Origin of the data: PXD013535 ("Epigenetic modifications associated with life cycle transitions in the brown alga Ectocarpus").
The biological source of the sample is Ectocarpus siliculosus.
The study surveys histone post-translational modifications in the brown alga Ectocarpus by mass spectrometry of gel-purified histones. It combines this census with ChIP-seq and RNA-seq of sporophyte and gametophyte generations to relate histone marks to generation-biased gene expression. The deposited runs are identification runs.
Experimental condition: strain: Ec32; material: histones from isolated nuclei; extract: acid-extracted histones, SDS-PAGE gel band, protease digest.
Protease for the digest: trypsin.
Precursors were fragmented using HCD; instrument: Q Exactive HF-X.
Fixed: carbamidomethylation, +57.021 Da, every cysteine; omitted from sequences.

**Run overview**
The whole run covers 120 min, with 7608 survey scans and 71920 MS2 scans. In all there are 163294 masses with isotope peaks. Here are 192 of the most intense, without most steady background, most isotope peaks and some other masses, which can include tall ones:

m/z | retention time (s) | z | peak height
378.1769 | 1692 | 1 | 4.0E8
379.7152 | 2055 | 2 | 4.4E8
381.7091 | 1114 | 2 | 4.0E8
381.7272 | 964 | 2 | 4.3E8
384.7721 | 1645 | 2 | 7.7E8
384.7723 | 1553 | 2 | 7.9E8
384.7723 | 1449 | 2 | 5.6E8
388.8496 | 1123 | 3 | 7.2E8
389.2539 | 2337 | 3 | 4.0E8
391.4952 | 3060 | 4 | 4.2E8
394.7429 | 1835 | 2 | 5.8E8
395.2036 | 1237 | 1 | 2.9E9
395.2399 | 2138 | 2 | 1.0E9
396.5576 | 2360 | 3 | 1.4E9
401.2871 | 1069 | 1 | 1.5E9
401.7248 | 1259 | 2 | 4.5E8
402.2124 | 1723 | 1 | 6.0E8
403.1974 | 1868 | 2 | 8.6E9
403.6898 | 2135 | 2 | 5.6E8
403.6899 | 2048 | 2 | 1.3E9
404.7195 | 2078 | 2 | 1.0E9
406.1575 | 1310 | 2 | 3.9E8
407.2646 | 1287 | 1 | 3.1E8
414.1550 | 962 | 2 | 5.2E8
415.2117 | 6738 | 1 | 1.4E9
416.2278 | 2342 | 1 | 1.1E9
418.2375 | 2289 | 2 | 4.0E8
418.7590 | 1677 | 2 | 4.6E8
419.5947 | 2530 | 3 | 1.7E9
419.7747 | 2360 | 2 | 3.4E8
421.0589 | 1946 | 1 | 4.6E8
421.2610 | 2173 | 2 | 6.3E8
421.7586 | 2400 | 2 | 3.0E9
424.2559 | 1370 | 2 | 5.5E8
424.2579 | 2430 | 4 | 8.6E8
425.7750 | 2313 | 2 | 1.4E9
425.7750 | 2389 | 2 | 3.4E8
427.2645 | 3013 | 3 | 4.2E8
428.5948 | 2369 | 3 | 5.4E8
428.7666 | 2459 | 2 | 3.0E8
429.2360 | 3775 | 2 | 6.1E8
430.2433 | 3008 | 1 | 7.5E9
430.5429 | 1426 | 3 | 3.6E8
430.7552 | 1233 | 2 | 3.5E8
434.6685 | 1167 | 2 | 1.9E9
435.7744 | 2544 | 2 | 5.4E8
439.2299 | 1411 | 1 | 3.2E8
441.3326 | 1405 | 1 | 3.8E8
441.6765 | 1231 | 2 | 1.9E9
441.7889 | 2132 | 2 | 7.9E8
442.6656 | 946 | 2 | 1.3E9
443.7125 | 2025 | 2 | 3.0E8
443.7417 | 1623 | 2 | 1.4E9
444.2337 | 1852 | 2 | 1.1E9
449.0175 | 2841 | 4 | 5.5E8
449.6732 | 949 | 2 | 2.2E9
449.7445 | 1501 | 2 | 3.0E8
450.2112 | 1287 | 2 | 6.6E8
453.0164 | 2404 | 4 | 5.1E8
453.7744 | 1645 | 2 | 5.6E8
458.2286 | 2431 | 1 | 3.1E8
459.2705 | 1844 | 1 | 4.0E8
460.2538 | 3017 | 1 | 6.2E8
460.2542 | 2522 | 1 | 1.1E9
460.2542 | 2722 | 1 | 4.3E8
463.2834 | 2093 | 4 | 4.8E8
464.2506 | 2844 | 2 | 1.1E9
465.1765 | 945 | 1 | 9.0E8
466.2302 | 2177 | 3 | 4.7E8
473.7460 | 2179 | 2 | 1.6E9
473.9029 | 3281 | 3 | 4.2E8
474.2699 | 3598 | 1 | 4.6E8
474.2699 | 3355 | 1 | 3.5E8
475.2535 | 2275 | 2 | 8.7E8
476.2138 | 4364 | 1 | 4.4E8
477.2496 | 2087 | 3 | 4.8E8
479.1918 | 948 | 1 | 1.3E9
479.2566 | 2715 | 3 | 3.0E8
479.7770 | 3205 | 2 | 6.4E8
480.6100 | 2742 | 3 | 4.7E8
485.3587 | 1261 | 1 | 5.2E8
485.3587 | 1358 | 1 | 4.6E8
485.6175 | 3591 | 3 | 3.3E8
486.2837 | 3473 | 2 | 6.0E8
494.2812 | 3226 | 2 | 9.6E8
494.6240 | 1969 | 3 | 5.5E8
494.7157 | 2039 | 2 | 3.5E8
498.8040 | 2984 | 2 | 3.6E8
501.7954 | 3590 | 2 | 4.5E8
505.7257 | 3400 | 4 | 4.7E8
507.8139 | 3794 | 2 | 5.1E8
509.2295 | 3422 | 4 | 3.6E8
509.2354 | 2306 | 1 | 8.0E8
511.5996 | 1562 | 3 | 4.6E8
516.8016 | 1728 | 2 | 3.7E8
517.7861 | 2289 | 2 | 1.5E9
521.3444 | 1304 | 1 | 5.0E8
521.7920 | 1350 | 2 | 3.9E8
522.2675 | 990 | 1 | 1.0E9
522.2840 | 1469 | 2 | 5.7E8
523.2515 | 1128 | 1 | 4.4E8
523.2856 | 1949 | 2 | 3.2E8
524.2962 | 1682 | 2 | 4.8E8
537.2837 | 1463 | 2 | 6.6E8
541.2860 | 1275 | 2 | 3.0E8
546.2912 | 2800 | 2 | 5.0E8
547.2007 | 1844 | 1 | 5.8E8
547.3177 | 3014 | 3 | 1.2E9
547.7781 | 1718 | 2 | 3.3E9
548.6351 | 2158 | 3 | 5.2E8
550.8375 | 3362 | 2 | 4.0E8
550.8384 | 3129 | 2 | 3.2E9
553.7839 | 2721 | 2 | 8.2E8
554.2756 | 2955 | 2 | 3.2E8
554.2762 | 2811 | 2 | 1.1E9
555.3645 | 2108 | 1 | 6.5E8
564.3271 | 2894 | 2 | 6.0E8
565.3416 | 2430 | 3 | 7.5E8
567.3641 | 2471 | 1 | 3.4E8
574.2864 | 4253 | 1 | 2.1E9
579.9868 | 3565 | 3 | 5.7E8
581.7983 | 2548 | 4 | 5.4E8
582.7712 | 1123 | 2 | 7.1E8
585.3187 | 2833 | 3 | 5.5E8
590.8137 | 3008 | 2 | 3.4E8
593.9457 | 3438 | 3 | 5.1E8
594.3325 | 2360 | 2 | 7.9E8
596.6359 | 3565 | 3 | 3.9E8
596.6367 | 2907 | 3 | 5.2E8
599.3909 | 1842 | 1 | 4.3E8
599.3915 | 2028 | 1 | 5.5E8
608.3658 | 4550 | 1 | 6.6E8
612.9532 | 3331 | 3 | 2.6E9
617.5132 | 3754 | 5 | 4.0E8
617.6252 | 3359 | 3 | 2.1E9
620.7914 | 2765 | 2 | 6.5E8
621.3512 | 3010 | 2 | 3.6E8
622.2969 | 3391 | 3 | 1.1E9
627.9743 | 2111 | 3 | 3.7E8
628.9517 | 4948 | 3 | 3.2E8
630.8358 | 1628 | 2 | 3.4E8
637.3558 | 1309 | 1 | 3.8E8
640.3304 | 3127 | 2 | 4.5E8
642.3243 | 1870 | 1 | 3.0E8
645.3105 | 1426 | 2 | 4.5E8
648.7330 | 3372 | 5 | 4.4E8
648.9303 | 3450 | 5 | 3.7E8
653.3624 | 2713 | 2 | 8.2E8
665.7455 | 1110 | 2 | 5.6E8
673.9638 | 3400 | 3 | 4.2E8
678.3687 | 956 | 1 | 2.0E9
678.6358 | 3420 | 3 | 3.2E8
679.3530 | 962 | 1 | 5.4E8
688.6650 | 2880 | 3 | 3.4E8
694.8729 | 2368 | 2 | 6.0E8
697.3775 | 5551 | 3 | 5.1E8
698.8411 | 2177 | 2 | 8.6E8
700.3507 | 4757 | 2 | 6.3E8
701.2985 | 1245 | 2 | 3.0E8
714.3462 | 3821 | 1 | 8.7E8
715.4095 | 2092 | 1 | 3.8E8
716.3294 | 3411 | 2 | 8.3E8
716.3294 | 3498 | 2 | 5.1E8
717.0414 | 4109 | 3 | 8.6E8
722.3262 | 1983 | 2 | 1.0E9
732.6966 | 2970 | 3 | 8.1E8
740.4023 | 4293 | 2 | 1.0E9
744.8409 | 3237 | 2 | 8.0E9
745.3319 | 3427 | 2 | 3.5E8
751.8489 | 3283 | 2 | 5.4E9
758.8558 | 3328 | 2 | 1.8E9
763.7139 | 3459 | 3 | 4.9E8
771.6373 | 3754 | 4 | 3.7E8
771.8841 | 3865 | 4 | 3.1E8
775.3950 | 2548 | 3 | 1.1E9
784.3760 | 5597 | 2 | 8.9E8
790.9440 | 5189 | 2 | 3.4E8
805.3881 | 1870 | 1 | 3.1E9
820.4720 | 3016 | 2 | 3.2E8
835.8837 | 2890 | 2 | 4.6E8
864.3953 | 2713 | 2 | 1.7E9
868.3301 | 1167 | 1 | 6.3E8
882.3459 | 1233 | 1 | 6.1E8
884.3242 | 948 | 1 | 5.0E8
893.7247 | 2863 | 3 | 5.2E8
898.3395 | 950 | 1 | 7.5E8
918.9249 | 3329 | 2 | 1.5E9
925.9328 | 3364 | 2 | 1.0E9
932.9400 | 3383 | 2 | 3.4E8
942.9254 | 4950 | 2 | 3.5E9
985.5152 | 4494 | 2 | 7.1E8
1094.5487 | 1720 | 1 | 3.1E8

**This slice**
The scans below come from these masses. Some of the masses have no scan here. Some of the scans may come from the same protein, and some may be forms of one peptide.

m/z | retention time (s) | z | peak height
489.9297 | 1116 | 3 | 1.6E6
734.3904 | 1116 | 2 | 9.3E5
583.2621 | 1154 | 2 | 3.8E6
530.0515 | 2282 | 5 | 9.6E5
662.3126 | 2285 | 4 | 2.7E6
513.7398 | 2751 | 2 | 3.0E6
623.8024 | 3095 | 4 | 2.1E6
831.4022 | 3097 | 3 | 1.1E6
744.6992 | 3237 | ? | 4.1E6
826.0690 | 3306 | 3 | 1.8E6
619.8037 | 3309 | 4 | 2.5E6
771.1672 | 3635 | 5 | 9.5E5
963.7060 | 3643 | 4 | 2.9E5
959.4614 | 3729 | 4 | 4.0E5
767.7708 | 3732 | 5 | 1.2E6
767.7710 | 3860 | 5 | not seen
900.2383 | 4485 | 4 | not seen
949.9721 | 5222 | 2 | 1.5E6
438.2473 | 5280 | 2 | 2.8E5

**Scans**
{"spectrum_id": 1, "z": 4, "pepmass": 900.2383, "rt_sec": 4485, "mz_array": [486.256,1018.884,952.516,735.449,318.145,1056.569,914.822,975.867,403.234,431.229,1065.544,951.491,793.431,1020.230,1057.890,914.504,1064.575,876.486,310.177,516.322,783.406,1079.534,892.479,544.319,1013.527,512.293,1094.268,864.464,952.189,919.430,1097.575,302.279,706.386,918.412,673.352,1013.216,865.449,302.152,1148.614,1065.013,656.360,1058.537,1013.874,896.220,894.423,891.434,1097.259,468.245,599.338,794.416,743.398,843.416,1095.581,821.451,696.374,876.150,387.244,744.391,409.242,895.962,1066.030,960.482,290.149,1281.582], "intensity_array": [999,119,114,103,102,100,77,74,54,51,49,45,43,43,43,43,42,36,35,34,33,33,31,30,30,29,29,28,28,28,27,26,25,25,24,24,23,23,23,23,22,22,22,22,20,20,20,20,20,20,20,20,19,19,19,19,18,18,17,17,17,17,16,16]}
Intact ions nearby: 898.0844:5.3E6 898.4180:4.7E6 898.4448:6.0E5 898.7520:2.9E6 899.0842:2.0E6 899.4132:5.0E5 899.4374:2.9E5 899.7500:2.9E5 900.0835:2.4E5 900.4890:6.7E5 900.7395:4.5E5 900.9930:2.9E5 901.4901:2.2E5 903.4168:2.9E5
Proposed peptide: GPYLLEALDTMKEPTRPTDKPLRLPLQDVYK - very likely
From: Elongation factor 1-alpha (EEF1A2, D7FZS6)
Peak labels:
1018.884: y26³⁺
735.449: y12²⁺
318.145: b3
1056.569: y27³⁺
975.867: y25³⁺
403.234: a4
431.229: b4
914.504: y23³⁺
876.486: y22³⁺ isotope
310.177: y2
516.322: a5
544.319: b5
1094.268: y28³⁺
952.189: y24³⁺
673.352: b6
1148.614: y29³⁺
876.150: y22³⁺
744.391: b7
409.242: y3
290.149: a3

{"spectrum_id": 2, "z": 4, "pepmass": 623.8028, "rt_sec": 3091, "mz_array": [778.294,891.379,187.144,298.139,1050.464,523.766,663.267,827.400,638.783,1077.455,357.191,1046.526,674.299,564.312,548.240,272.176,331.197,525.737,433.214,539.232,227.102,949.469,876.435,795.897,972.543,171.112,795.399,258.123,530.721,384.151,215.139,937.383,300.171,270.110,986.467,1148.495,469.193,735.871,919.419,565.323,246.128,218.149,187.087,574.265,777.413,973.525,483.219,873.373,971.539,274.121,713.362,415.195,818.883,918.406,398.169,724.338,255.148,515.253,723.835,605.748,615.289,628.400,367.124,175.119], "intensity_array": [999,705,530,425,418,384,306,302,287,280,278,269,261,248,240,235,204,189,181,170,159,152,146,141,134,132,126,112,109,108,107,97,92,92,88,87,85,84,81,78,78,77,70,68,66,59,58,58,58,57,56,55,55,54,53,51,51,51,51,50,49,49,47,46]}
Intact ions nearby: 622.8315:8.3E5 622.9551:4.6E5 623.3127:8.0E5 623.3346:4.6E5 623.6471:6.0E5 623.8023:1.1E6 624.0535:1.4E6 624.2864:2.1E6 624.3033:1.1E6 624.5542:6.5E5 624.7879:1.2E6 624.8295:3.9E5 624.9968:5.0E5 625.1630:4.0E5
Proposed peptide: SVEM[Oxidation]HHEALPEAVPGDNVGFNVK - very likely
From: Elongation factor 1-alpha (EEF1A2, D7FZS6)
Peak labels:
298.139: b3-H2O
1050.464: b9
523.766: y10²⁺
638.783: b11²⁺
1046.526: y10
674.299: b12²⁺
564.312: y5
525.737: b9²⁺
949.469: y9
384.151: internal PGDN
937.383: b8
270.110: internal PGD
986.467: b9-CH4SO
469.193: b8²⁺
574.265: b10²⁺
777.413: y7
483.219: internal PGDNV
713.362: y14-NH3²⁺
724.338: b13²⁺ isotope
515.253: b14³⁺
723.835: b13²⁺

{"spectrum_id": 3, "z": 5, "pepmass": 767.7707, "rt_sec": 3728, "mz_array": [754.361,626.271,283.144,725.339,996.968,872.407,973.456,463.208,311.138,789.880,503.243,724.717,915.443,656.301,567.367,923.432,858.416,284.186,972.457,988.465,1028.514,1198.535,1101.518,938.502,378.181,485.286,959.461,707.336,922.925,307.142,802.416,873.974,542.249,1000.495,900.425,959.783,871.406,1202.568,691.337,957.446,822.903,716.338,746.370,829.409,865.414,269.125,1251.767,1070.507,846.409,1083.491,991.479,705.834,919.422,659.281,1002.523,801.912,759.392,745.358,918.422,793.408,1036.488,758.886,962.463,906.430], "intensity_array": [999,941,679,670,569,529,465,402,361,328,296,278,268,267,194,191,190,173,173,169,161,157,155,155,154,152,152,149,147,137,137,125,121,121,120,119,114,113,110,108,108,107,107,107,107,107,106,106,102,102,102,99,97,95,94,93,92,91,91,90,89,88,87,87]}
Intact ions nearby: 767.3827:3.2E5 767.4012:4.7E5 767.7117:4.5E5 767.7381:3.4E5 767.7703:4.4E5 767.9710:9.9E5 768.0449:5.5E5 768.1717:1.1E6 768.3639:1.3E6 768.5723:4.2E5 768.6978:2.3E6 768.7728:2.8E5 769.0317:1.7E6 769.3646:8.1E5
Proposed peptide: GASAFNAQVIVMNHPGQISNGYAPVLDCHTAHVACK - very likely
From: Elongation factor 1-alpha (EEF1A2, D7FZS6)
Peak labels:
754.361: y13²⁺
789.880: y14²⁺
503.243: y13³⁺
656.301: y11²⁺
378.181: y3
959.461: y26³⁺
307.142: y2
542.249: y9²⁺
871.406: y15²⁺
269.125: b4-H2O
846.409: b9
1083.491: y9
705.834: y12²⁺
745.358: y13-H2O²⁺
906.430: y8-NH3

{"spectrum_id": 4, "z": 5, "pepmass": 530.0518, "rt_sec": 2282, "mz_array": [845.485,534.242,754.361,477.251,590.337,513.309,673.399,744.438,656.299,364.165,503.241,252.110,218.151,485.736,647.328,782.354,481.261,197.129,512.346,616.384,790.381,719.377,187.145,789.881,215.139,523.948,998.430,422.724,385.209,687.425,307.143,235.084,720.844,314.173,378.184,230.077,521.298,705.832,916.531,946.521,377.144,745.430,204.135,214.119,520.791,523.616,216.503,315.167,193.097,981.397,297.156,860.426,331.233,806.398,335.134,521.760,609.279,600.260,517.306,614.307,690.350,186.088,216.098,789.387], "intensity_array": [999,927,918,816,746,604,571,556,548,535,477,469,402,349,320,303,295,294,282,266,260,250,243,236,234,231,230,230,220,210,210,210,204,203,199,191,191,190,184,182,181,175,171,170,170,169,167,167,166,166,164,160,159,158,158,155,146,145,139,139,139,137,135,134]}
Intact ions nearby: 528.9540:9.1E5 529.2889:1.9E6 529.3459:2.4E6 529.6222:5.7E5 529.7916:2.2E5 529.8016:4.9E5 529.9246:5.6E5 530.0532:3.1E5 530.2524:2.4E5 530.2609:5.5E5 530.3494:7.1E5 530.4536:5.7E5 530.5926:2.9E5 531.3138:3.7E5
Relative to scan 3, this peptide measures about 1188.59 Da lighter. The peaks in common include that scan's y2, y3, y11²⁺, y12²⁺, y13²⁺, y13³⁺ and y14²⁺.
Proposed peptide: NHPGQISNGYAPVLDCHTAHVACK - very likely
From: Elongation factor 1-alpha (EEF1A2, D7FZS6)
Peak labels:
534.242: b5
754.361: y13²⁺
477.251: y4
656.299: y11²⁺
503.241: y13³⁺
252.110: b2
647.328: b6
790.381: y14²⁺ isotope
789.881: y14²⁺
307.143: y2
235.084: b2-NH3
378.184: y3
705.832: y12²⁺
315.167: b6-H2O²⁺
335.134: internal NGY
614.307: y5

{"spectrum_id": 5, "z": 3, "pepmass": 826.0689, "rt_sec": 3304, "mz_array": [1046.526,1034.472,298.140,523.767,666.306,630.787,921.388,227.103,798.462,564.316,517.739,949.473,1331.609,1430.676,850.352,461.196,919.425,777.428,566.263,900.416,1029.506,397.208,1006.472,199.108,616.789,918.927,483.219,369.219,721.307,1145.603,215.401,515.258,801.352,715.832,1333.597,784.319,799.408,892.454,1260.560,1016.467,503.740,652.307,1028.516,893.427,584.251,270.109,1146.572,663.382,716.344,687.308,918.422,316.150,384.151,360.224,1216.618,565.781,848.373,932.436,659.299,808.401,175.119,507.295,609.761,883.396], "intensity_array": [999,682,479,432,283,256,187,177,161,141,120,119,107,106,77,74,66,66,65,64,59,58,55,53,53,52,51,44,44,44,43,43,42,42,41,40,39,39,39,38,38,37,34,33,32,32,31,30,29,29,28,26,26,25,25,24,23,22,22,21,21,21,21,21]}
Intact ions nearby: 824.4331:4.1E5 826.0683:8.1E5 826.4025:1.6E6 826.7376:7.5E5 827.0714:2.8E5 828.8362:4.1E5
Against scan 2, the neutral mass is about 16.00 Da lighter. Recurring here: that scan's y5, y7, y9, y10 and y10²⁺. Shifted by that mass, divided by the ion's charge: scan 2's b8 to 921.388, b8²⁺ to 461.196, b9 to 1034.472, b9²⁺ to 517.739, b10²⁺ to 566.263.
Proposed peptide: SVEMHHEALPEAVPGDNVGFNVK - near certain
From: Elongation factor 1-alpha (EEF1A2, D7FZS6)
Peak labels:
1046.526: y10
1034.472: b9
298.140: b3-H2O
523.767: y10²⁺
666.306: b12²⁺
630.787: b11²⁺
921.388: b8
227.103: internal PE
564.316: y5
517.739: b9²⁺
949.473: y9
1331.609: b12
1430.676: b13
850.352: b7
461.196: b8²⁺
777.428: y7
566.263: b10²⁺
1029.506: y10-NH3
397.208: internal PEAV
1006.472: a9
199.108: internal PE-CO
483.219: internal PGDNV
721.307: b6
1145.603: y11
515.258: y10-NH3²⁺
715.832: b13²⁺
892.454: y8
1260.560: b11
1016.467: b9-H2O
1028.516: y10-H2O
584.251: b5
270.109: internal PGD
663.382: y6
316.150: b3
384.151: internal PGDN
360.224: y3
1216.618: y12
932.436: y9-NH3
507.295: y4

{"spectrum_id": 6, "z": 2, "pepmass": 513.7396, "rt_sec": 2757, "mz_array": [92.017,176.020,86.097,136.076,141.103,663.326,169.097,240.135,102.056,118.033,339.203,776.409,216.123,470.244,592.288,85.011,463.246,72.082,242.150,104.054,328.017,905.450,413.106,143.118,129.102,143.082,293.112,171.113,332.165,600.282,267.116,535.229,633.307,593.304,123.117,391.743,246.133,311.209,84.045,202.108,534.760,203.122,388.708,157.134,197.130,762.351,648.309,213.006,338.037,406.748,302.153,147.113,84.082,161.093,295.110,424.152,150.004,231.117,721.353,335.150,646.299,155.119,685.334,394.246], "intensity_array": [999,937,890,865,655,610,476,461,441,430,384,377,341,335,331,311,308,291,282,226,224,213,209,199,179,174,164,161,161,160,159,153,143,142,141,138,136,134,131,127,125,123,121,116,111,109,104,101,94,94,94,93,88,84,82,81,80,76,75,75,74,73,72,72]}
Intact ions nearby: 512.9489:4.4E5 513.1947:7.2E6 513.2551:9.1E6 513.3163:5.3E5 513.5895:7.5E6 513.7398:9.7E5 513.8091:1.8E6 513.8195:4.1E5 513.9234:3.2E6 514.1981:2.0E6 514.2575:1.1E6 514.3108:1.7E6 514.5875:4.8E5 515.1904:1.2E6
Proposed peptide: STNMPWYK - very likely
From: Elongation factor 1-alpha (EEF1A2, D7FZS6)
Peak labels:
136.076: imm(Y)
104.054: imm(M)
129.102: y1-H2O
593.304: y4
147.113: y1
84.082: imm(K-NH3)
161.093: a2

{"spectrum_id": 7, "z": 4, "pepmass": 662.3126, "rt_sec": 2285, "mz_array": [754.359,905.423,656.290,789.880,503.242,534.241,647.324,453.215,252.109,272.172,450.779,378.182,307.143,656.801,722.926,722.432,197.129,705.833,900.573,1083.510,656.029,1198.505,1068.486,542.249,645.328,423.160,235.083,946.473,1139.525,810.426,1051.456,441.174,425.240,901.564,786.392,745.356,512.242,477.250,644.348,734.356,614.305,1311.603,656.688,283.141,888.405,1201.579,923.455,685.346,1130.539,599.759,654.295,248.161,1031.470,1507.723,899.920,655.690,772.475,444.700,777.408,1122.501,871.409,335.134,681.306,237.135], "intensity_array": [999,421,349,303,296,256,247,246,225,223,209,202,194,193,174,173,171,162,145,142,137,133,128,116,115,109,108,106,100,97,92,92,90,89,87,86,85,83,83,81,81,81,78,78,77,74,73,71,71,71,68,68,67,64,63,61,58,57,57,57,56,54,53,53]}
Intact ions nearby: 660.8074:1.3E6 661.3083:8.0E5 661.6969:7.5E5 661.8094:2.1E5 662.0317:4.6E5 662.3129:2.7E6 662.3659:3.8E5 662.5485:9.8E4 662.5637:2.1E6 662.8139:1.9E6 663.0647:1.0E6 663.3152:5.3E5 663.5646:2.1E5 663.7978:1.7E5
The same neutral mass as scan 4, at another charge and at about the same time. Shared peaks include scan 4's y2, y3, y4, y5, y12²⁺, y13²⁺, y13³⁺ and y14²⁺.
Proposed peptide: NHPGQISNGYAPVLDCHTAHVACK - near certain
From: Elongation factor 1-alpha (EEF1A2, D7FZS6)
Peak labels:
754.359: y13²⁺
905.423: b9
789.880: y14²⁺
503.242: y13³⁺
534.241: b5
647.324: b6
453.215: b9²⁺
252.109: b2
378.182: y3
307.143: y2
197.129: internal PV
705.833: y12²⁺
1198.505: y10
1068.486: b10
542.249: y9²⁺
235.083: b2-NH3
1139.525: b11
1051.456: b10-NH3
425.240: internal PVLD
786.392: y7
745.356: y13-H2O²⁺
477.250: y4
734.356: b7
614.305: y5
1311.603: y11
283.141: internal PGQ
888.405: b9-NH3
923.455: y8
685.346: y6
599.759: y10²⁺
1507.723: y13
899.920: y16²⁺
444.700: b9-NH3²⁺
1122.501: b11-NH3
871.409: y15²⁺
335.134: internal NGY
237.135: internal HV

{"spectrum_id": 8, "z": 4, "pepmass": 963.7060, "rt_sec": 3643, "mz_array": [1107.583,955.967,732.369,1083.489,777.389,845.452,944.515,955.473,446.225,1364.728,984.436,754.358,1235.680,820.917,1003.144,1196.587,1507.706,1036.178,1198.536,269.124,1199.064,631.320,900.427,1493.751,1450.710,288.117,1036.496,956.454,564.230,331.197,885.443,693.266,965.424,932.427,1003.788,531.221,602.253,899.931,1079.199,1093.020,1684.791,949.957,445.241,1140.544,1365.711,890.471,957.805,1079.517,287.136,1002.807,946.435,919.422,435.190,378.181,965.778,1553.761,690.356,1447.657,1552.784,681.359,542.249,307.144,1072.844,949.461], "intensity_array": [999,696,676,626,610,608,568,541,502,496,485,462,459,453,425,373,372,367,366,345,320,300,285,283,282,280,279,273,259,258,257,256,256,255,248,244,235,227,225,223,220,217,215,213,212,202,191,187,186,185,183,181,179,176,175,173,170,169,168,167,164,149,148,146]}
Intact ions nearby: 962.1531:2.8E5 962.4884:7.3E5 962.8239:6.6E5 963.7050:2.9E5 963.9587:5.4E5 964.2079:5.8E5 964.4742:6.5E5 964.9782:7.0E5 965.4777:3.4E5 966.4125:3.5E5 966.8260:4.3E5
Proposed peptide: GASAFNAQVIVM[Oxidation]NHPGQISN[Deamidated]GYAPVLDCHTAHVACK - toss-up; or GASAFN[Deamidated]AQVIVM[Oxidation]NHPGQISNGYAPVLDCHTAHVACK - long shot; or GASAFNAQVIVM[Oxidation]N[Deamidated]HPGQISNGYAPVLDCHTAHVACK - long shot
From: Elongation factor 1-alpha (EEF1A2, D7FZS6), if the peptide is right
Peak labels under the best match:
1083.489: y9
777.389: b15²⁺
754.358: y13²⁺
1003.144: y27³⁺ isotope
1507.706: y13
1198.536: y22²⁺
269.124: b4-H2O
900.427: y16²⁺ isotope
531.221: b6-NH3
602.253: b7-NH3
899.931: y16²⁺
287.136: b4
1002.807: y27³⁺
378.181: y3
1553.761: b15
542.249: y9²⁺
307.144: y2
949.461: y35⁴⁺

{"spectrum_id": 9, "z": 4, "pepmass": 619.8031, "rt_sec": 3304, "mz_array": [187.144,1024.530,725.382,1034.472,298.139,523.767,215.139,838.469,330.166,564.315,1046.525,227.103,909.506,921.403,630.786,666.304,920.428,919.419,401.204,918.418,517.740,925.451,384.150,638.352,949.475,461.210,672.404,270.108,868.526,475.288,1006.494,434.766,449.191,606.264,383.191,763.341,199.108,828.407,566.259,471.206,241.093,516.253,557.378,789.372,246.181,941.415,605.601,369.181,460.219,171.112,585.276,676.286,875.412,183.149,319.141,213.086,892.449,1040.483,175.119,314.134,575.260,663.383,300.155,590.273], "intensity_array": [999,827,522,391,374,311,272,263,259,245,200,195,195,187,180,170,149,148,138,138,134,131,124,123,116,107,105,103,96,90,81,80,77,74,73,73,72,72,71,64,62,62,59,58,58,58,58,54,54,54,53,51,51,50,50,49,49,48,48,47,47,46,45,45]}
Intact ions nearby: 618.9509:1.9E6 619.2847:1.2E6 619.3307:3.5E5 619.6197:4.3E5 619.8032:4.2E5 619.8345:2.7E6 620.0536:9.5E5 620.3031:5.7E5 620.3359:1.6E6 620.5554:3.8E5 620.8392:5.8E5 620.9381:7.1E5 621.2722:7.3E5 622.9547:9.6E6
Same neutral mass as scan 5, at another charge and at about the same time. Shared peaks include that scan's b11²⁺, b12²⁺, y5, y6, y8, y9, y10 and y10²⁺.
Proposed peptide: SVEMHHEALPEAVPGDNVGFNVK - near certain
From: Elongation factor 1-alpha (EEF1A2, D7FZS6)
Peak labels:
1034.472: b9
298.139: b3-H2O
523.767: y10²⁺
564.315: y5
1046.525: y10
630.786: b11²⁺
666.304: b12²⁺
517.740: b9²⁺
384.150: internal PGDN
949.475: y9
270.108: internal PGD
1006.494: y19-H2O²⁺
566.259: b10²⁺
246.181: y2
319.141: internal GFN
892.449: y8
663.383: y6
300.155: internal EAV

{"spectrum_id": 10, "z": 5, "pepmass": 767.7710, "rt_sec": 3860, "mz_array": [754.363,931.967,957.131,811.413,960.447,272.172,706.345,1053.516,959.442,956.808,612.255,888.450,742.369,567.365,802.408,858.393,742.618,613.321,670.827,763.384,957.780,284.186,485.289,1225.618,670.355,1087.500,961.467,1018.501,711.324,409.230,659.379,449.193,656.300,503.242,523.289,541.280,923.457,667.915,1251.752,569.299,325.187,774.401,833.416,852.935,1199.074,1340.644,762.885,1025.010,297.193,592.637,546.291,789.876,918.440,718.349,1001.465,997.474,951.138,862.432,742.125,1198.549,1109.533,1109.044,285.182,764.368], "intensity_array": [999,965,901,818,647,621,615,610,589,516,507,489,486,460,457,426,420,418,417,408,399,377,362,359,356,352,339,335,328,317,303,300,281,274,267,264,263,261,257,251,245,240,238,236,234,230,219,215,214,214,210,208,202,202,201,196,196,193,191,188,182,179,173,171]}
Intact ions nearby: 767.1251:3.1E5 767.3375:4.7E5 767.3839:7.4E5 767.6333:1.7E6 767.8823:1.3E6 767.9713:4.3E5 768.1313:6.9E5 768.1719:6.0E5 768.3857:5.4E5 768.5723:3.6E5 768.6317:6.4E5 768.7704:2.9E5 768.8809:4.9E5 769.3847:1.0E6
Same precursor as scan 3, but 2 min later. The peaks in common include scan 3's y11²⁺, y13²⁺, y13³⁺, y14²⁺ and y26³⁺.
Proposed peptide: GASAFNAQVIVMNHPGQISNGYAPVLDCHTAHVACK - toss-up
From: Elongation factor 1-alpha (EEF1A2, D7FZS6), if the peptide is right
Peak labels:
754.363: y13²⁺
959.442: y26³⁺
656.300: y11²⁺
503.242: y13³⁺
923.457: y8
789.876: y14²⁺
764.368: precursor-NH3⁵⁺

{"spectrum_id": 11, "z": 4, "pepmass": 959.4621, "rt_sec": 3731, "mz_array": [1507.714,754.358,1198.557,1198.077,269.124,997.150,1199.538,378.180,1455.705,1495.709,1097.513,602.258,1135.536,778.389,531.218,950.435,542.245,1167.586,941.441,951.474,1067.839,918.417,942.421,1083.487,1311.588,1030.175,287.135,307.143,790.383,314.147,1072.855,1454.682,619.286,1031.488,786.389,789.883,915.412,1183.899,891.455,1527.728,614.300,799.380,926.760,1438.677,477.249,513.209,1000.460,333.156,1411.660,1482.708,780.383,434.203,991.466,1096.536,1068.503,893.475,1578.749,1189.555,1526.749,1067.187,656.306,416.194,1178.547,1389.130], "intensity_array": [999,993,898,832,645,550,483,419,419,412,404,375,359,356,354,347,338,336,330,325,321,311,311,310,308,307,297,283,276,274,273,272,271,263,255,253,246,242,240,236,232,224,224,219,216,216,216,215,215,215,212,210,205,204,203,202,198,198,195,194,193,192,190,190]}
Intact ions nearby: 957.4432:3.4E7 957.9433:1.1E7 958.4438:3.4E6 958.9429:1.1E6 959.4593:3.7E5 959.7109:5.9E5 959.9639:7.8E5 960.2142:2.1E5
Same neutral mass as scan 3, at another charge and at about the same time. Recurring here: that scan's y2, y3, y9, y9²⁺, y11²⁺, y13²⁺ and y14²⁺.
Proposed peptide: GASAFNAQVIVMNHPGQISNGYAPVLDCHTAHVACK - near certain
From: Elongation factor 1-alpha (EEF1A2, D7FZS6)
Peak labels:
1507.714: y13
754.358: y13²⁺
1198.077: y22²⁺
269.124: b4-H2O
997.150: y27³⁺
378.180: y3
602.258: b7-NH3
531.218: b6-NH3
542.245: y9²⁺
1083.487: y9
1311.588: y11
1030.175: y28³⁺
287.135: b4
307.143: y2
790.383: y14²⁺ isotope
314.147: internal NAQ
1072.855: y29³⁺
619.286: b7
786.389: y7
789.883: y14²⁺
614.300: y5
1438.677: y26²⁺
477.249: y4
1000.460: y18²⁺
333.156: internal AFN
434.203: b5
991.466: y18-H2O²⁺
1096.536: y30³⁺
1578.749: y14
1189.555: y22-NH3²⁺
656.306: y11²⁺
416.194: b5-H2O
1389.130: y25²⁺

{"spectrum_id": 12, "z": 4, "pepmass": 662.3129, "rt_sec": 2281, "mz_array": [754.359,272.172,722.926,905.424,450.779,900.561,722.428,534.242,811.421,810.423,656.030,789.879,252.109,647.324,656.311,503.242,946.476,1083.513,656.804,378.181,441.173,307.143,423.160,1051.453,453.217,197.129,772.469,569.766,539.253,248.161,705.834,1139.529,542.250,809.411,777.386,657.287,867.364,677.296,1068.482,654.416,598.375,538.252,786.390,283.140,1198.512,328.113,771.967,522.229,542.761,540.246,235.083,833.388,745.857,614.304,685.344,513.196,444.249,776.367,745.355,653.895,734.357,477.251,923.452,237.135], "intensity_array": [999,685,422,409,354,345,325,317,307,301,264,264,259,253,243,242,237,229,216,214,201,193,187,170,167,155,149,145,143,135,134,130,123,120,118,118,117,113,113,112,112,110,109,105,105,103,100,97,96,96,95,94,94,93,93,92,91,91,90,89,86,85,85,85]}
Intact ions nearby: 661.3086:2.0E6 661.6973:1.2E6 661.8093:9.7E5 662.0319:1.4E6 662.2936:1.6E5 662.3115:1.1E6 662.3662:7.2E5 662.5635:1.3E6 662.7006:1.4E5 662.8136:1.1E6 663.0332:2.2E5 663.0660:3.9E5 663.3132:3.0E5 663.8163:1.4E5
The same neutral mass as scan 4, at another charge and at about the same time. Shared peaks include that scan's y3, y4, y5, y11²⁺, y12²⁺, y13²⁺, y13³⁺ and y14²⁺.
Proposed peptide: NHPGQISNGYAPVLDCHTAHVACK - near certain
From: Elongation factor 1-alpha (EEF1A2, D7FZS6)
Peak labels:
754.359: y13²⁺
905.424: b9
534.242: b5
789.879: y14²⁺
252.109: b2
647.324: b6
656.311: y11²⁺
503.242: y13³⁺
378.181: y3
307.143: y2
1051.453: b10-NH3
453.217: b9²⁺
197.129: internal PV
705.834: y12²⁺
1139.529: b11
542.250: y9²⁺
1068.482: b10
786.390: y7
283.140: internal PGQ
1198.512: y10
235.083: b2-NH3
745.857: y13-NH3²⁺
614.304: y5
685.344: y6
745.355: y13-H2O²⁺
734.357: b7
477.251: y4
923.452: y8
237.135: internal HV

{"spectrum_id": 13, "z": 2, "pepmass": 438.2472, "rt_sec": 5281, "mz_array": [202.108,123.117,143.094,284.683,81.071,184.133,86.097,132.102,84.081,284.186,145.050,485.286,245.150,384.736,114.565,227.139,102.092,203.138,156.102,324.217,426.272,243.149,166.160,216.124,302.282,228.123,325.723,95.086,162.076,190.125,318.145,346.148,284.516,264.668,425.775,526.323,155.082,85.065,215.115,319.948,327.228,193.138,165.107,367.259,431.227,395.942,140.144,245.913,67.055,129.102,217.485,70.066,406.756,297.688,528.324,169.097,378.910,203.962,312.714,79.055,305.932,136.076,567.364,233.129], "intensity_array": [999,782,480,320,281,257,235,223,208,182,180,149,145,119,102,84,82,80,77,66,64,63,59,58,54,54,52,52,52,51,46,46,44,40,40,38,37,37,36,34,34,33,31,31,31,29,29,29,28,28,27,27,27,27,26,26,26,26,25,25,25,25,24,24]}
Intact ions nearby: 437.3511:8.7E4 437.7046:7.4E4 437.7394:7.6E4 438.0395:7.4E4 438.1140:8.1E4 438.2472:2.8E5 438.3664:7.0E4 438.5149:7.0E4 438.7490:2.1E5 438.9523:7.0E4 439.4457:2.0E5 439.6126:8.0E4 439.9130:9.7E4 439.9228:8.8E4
Proposed peptide: GPYLLEAL - toss-up
From: Elongation factor 1-alpha (EEF1A2, D7FZS6), if the peptide is right
Peak labels:
86.097: imm(L/I)
132.102: y1
203.138: y2
318.145: b3
155.082: b2
431.227: b4
70.066: imm(P)
136.076: imm(Y)

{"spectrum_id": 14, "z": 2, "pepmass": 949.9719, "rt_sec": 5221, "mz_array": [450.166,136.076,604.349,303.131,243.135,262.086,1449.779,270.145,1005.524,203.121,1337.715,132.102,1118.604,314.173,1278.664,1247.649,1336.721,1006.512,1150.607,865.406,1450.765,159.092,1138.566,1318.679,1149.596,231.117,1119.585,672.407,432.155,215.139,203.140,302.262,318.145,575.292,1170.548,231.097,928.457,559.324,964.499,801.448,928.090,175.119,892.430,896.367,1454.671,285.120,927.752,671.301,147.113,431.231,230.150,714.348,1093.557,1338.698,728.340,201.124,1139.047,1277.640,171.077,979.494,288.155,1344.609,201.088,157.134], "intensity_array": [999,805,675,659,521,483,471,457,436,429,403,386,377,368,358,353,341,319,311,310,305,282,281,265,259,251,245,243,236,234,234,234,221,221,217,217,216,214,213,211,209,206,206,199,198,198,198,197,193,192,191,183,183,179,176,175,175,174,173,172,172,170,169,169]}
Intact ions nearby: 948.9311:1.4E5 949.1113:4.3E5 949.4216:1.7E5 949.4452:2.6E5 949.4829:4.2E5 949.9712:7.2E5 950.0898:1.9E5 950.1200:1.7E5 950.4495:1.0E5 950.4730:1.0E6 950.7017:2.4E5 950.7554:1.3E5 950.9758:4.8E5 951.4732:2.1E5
Proposed peptide: STNM[Oxidation]PWYKGPYLLEAL - very likely
From: Elongation factor 1-alpha (EEF1A2, D7FZS6)
Peak labels:
450.166: b4
136.076: imm(Y)
303.131: b3
1449.779: y12
132.102: y1
314.173: y3-H2O
159.092: imm(W)
432.155: b4-H2O
203.140: y2
318.145: internal GPY
896.367: b7
1454.671: b12
285.120: b3-H2O
671.301: b11²⁺
431.231: internal GPYL
171.077: b2-H2O

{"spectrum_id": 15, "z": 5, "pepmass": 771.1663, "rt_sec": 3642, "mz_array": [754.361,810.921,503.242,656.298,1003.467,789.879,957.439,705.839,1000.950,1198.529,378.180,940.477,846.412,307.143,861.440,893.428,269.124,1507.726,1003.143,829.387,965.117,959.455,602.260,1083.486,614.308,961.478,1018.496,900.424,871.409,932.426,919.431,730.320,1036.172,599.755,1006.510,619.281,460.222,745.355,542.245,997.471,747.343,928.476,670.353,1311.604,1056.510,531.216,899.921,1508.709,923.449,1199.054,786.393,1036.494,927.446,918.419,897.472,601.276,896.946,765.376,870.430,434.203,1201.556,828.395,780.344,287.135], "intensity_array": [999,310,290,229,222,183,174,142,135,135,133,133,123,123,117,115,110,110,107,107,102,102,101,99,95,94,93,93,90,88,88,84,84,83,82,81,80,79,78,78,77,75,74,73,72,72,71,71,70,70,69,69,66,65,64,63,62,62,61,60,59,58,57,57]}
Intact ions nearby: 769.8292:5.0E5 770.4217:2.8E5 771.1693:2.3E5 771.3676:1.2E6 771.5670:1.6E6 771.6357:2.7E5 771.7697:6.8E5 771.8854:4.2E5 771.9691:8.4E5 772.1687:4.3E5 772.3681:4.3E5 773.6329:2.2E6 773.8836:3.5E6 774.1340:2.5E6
Against scan 11, the neutral mass is about 16.98 Da heavier. The peaks in common include that scan's y7, y9, y9²⁺, y11, y11²⁺, y13, y13²⁺ and y14²⁺.
Proposed peptide: GASAFNAQVIVM[Oxidation]NHPGQISN[Deamidated]GYAPVLDCHTAHVACK - very likely
From: Elongation factor 1-alpha (EEF1A2, D7FZS6)
Peak labels:
754.361: y13²⁺
503.242: y13³⁺
656.298: y11²⁺
789.879: y14²⁺
957.439: y17²⁺
705.839: y12²⁺
1000.950: y18²⁺
378.180: y3
846.412: b9
307.143: y2
269.124: b4-H2O
1507.726: y13
829.387: b9-NH3
965.117: y26³⁺
602.260: b7-NH3
1083.486: y9
614.308: y5
1018.496: b20-H2O²⁺
900.424: y16²⁺ isotope
871.409: y15²⁺
730.320: b8-NH3
599.755: y10²⁺
619.281: b7
460.222: y4-NH3
745.355: y13-H2O²⁺
542.245: y9²⁺
747.343: b8
1311.604: y11
531.216: b6-NH3
899.921: y16²⁺
923.449: y8
786.393: y7
601.276: b7-H2O
434.203: b5
828.395: b9-H2O
287.135: b4

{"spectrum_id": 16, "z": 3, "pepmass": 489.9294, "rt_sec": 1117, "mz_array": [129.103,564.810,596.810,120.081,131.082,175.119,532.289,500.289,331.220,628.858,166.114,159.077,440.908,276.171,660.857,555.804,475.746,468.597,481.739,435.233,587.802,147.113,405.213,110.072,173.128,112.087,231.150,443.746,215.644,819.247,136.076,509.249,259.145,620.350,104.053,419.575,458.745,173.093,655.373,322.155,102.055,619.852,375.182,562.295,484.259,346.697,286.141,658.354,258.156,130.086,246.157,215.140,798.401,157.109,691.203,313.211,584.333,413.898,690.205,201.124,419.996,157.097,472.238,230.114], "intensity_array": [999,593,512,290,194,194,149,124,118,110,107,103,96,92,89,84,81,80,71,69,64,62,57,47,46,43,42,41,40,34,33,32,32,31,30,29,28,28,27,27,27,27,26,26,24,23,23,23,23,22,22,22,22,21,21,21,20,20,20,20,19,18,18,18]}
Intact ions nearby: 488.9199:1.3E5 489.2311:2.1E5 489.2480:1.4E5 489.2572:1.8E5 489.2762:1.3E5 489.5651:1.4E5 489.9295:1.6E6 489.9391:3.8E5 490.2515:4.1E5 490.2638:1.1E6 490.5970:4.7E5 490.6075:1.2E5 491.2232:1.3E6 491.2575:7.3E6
Proposed peptide: FKEITQKM[Oxidation]DRR - very likely
From: Elongation factor 1-alpha (EEF1A2, D7FZS6)
Peak labels:
564.810: y9-CH4SO²⁺
596.810: y9²⁺
120.081: imm(F)
175.119: y1
532.289: y8²⁺
500.289: b4-H2O
331.220: y2
628.858: y10-CH4SO²⁺
166.114: y2²⁺
440.908: y10³⁺
276.171: b2
660.857: y10²⁺
475.746: y7²⁺
468.597: precursor-CH4SO³⁺
587.802: y9-H2O²⁺
405.213: b3
112.087: imm(R-NH3)
443.746: y7-CH4SO²⁺
259.145: b2-NH3
104.053: imm(M)
102.055: imm(E)
484.259: precursor-NH3³⁺
157.109: y1-H2O
313.211: y2-H2O
472.238: internal EITQ

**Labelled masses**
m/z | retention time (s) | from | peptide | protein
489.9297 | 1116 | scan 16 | FKEITQKM[Oxidation]DRR | EEF1A2
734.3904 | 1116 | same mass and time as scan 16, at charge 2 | FKEITQKM[Oxidation]DRR | EEF1A2
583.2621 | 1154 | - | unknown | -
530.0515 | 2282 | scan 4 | NHPGQISNGYAPVLDCHTAHVACK | EEF1A2
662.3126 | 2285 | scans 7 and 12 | NHPGQISNGYAPVLDCHTAHVACK | EEF1A2
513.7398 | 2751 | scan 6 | STNMPWYK | EEF1A2
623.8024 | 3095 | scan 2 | SVEM[Oxidation]HHEALPEAVPGDNVGFNVK | EEF1A2
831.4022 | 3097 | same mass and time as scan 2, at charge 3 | SVEM[Oxidation]HHEALPEAVPGDNVGFNVK | EEF1A2
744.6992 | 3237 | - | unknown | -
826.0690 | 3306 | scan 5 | SVEMHHEALPEAVPGDNVGFNVK | EEF1A2
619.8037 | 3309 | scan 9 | SVEMHHEALPEAVPGDNVGFNVK | EEF1A2
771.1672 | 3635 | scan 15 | GASAFNAQVIVM[Oxidation]NHPGQISN[Deamidated]GYAPVLDCHTAHVACK | EEF1A2
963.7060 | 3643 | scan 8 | GASAFNAQVIVM[Oxidation]NHPGQISN[Deamidated]GYAPVLDCHTAHVACK (only a guess) | EEF1A2, if the peptide is right
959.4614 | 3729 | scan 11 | GASAFNAQVIVMNHPGQISNGYAPVLDCHTAHVACK | EEF1A2
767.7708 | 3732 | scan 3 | GASAFNAQVIVMNHPGQISNGYAPVLDCHTAHVACK | EEF1A2
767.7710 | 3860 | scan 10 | GASAFNAQVIVMNHPGQISNGYAPVLDCHTAHVACK (uncertain) | EEF1A2, if the peptide is right
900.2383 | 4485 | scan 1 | GPYLLEALDTMKEPTRPTDKPLRLPLQDVYK | EEF1A2
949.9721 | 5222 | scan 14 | STNM[Oxidation]PWYKGPYLLEAL | EEF1A2
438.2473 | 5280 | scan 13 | GPYLLEAL (uncertain) | EEF1A2, if the peptide is right

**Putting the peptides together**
- Scans 1, 2, 3, 4, 5, 6, 7, 9, 11, 12, 14, 15 and 16: 7 peptides of Elongation factor 1-alpha (EEF1A2, D7FZS6). These scans cover residues 205-243, 279-301 and 324-370 of its 440 residues. Scans 8, 10 and 13 may belong here too.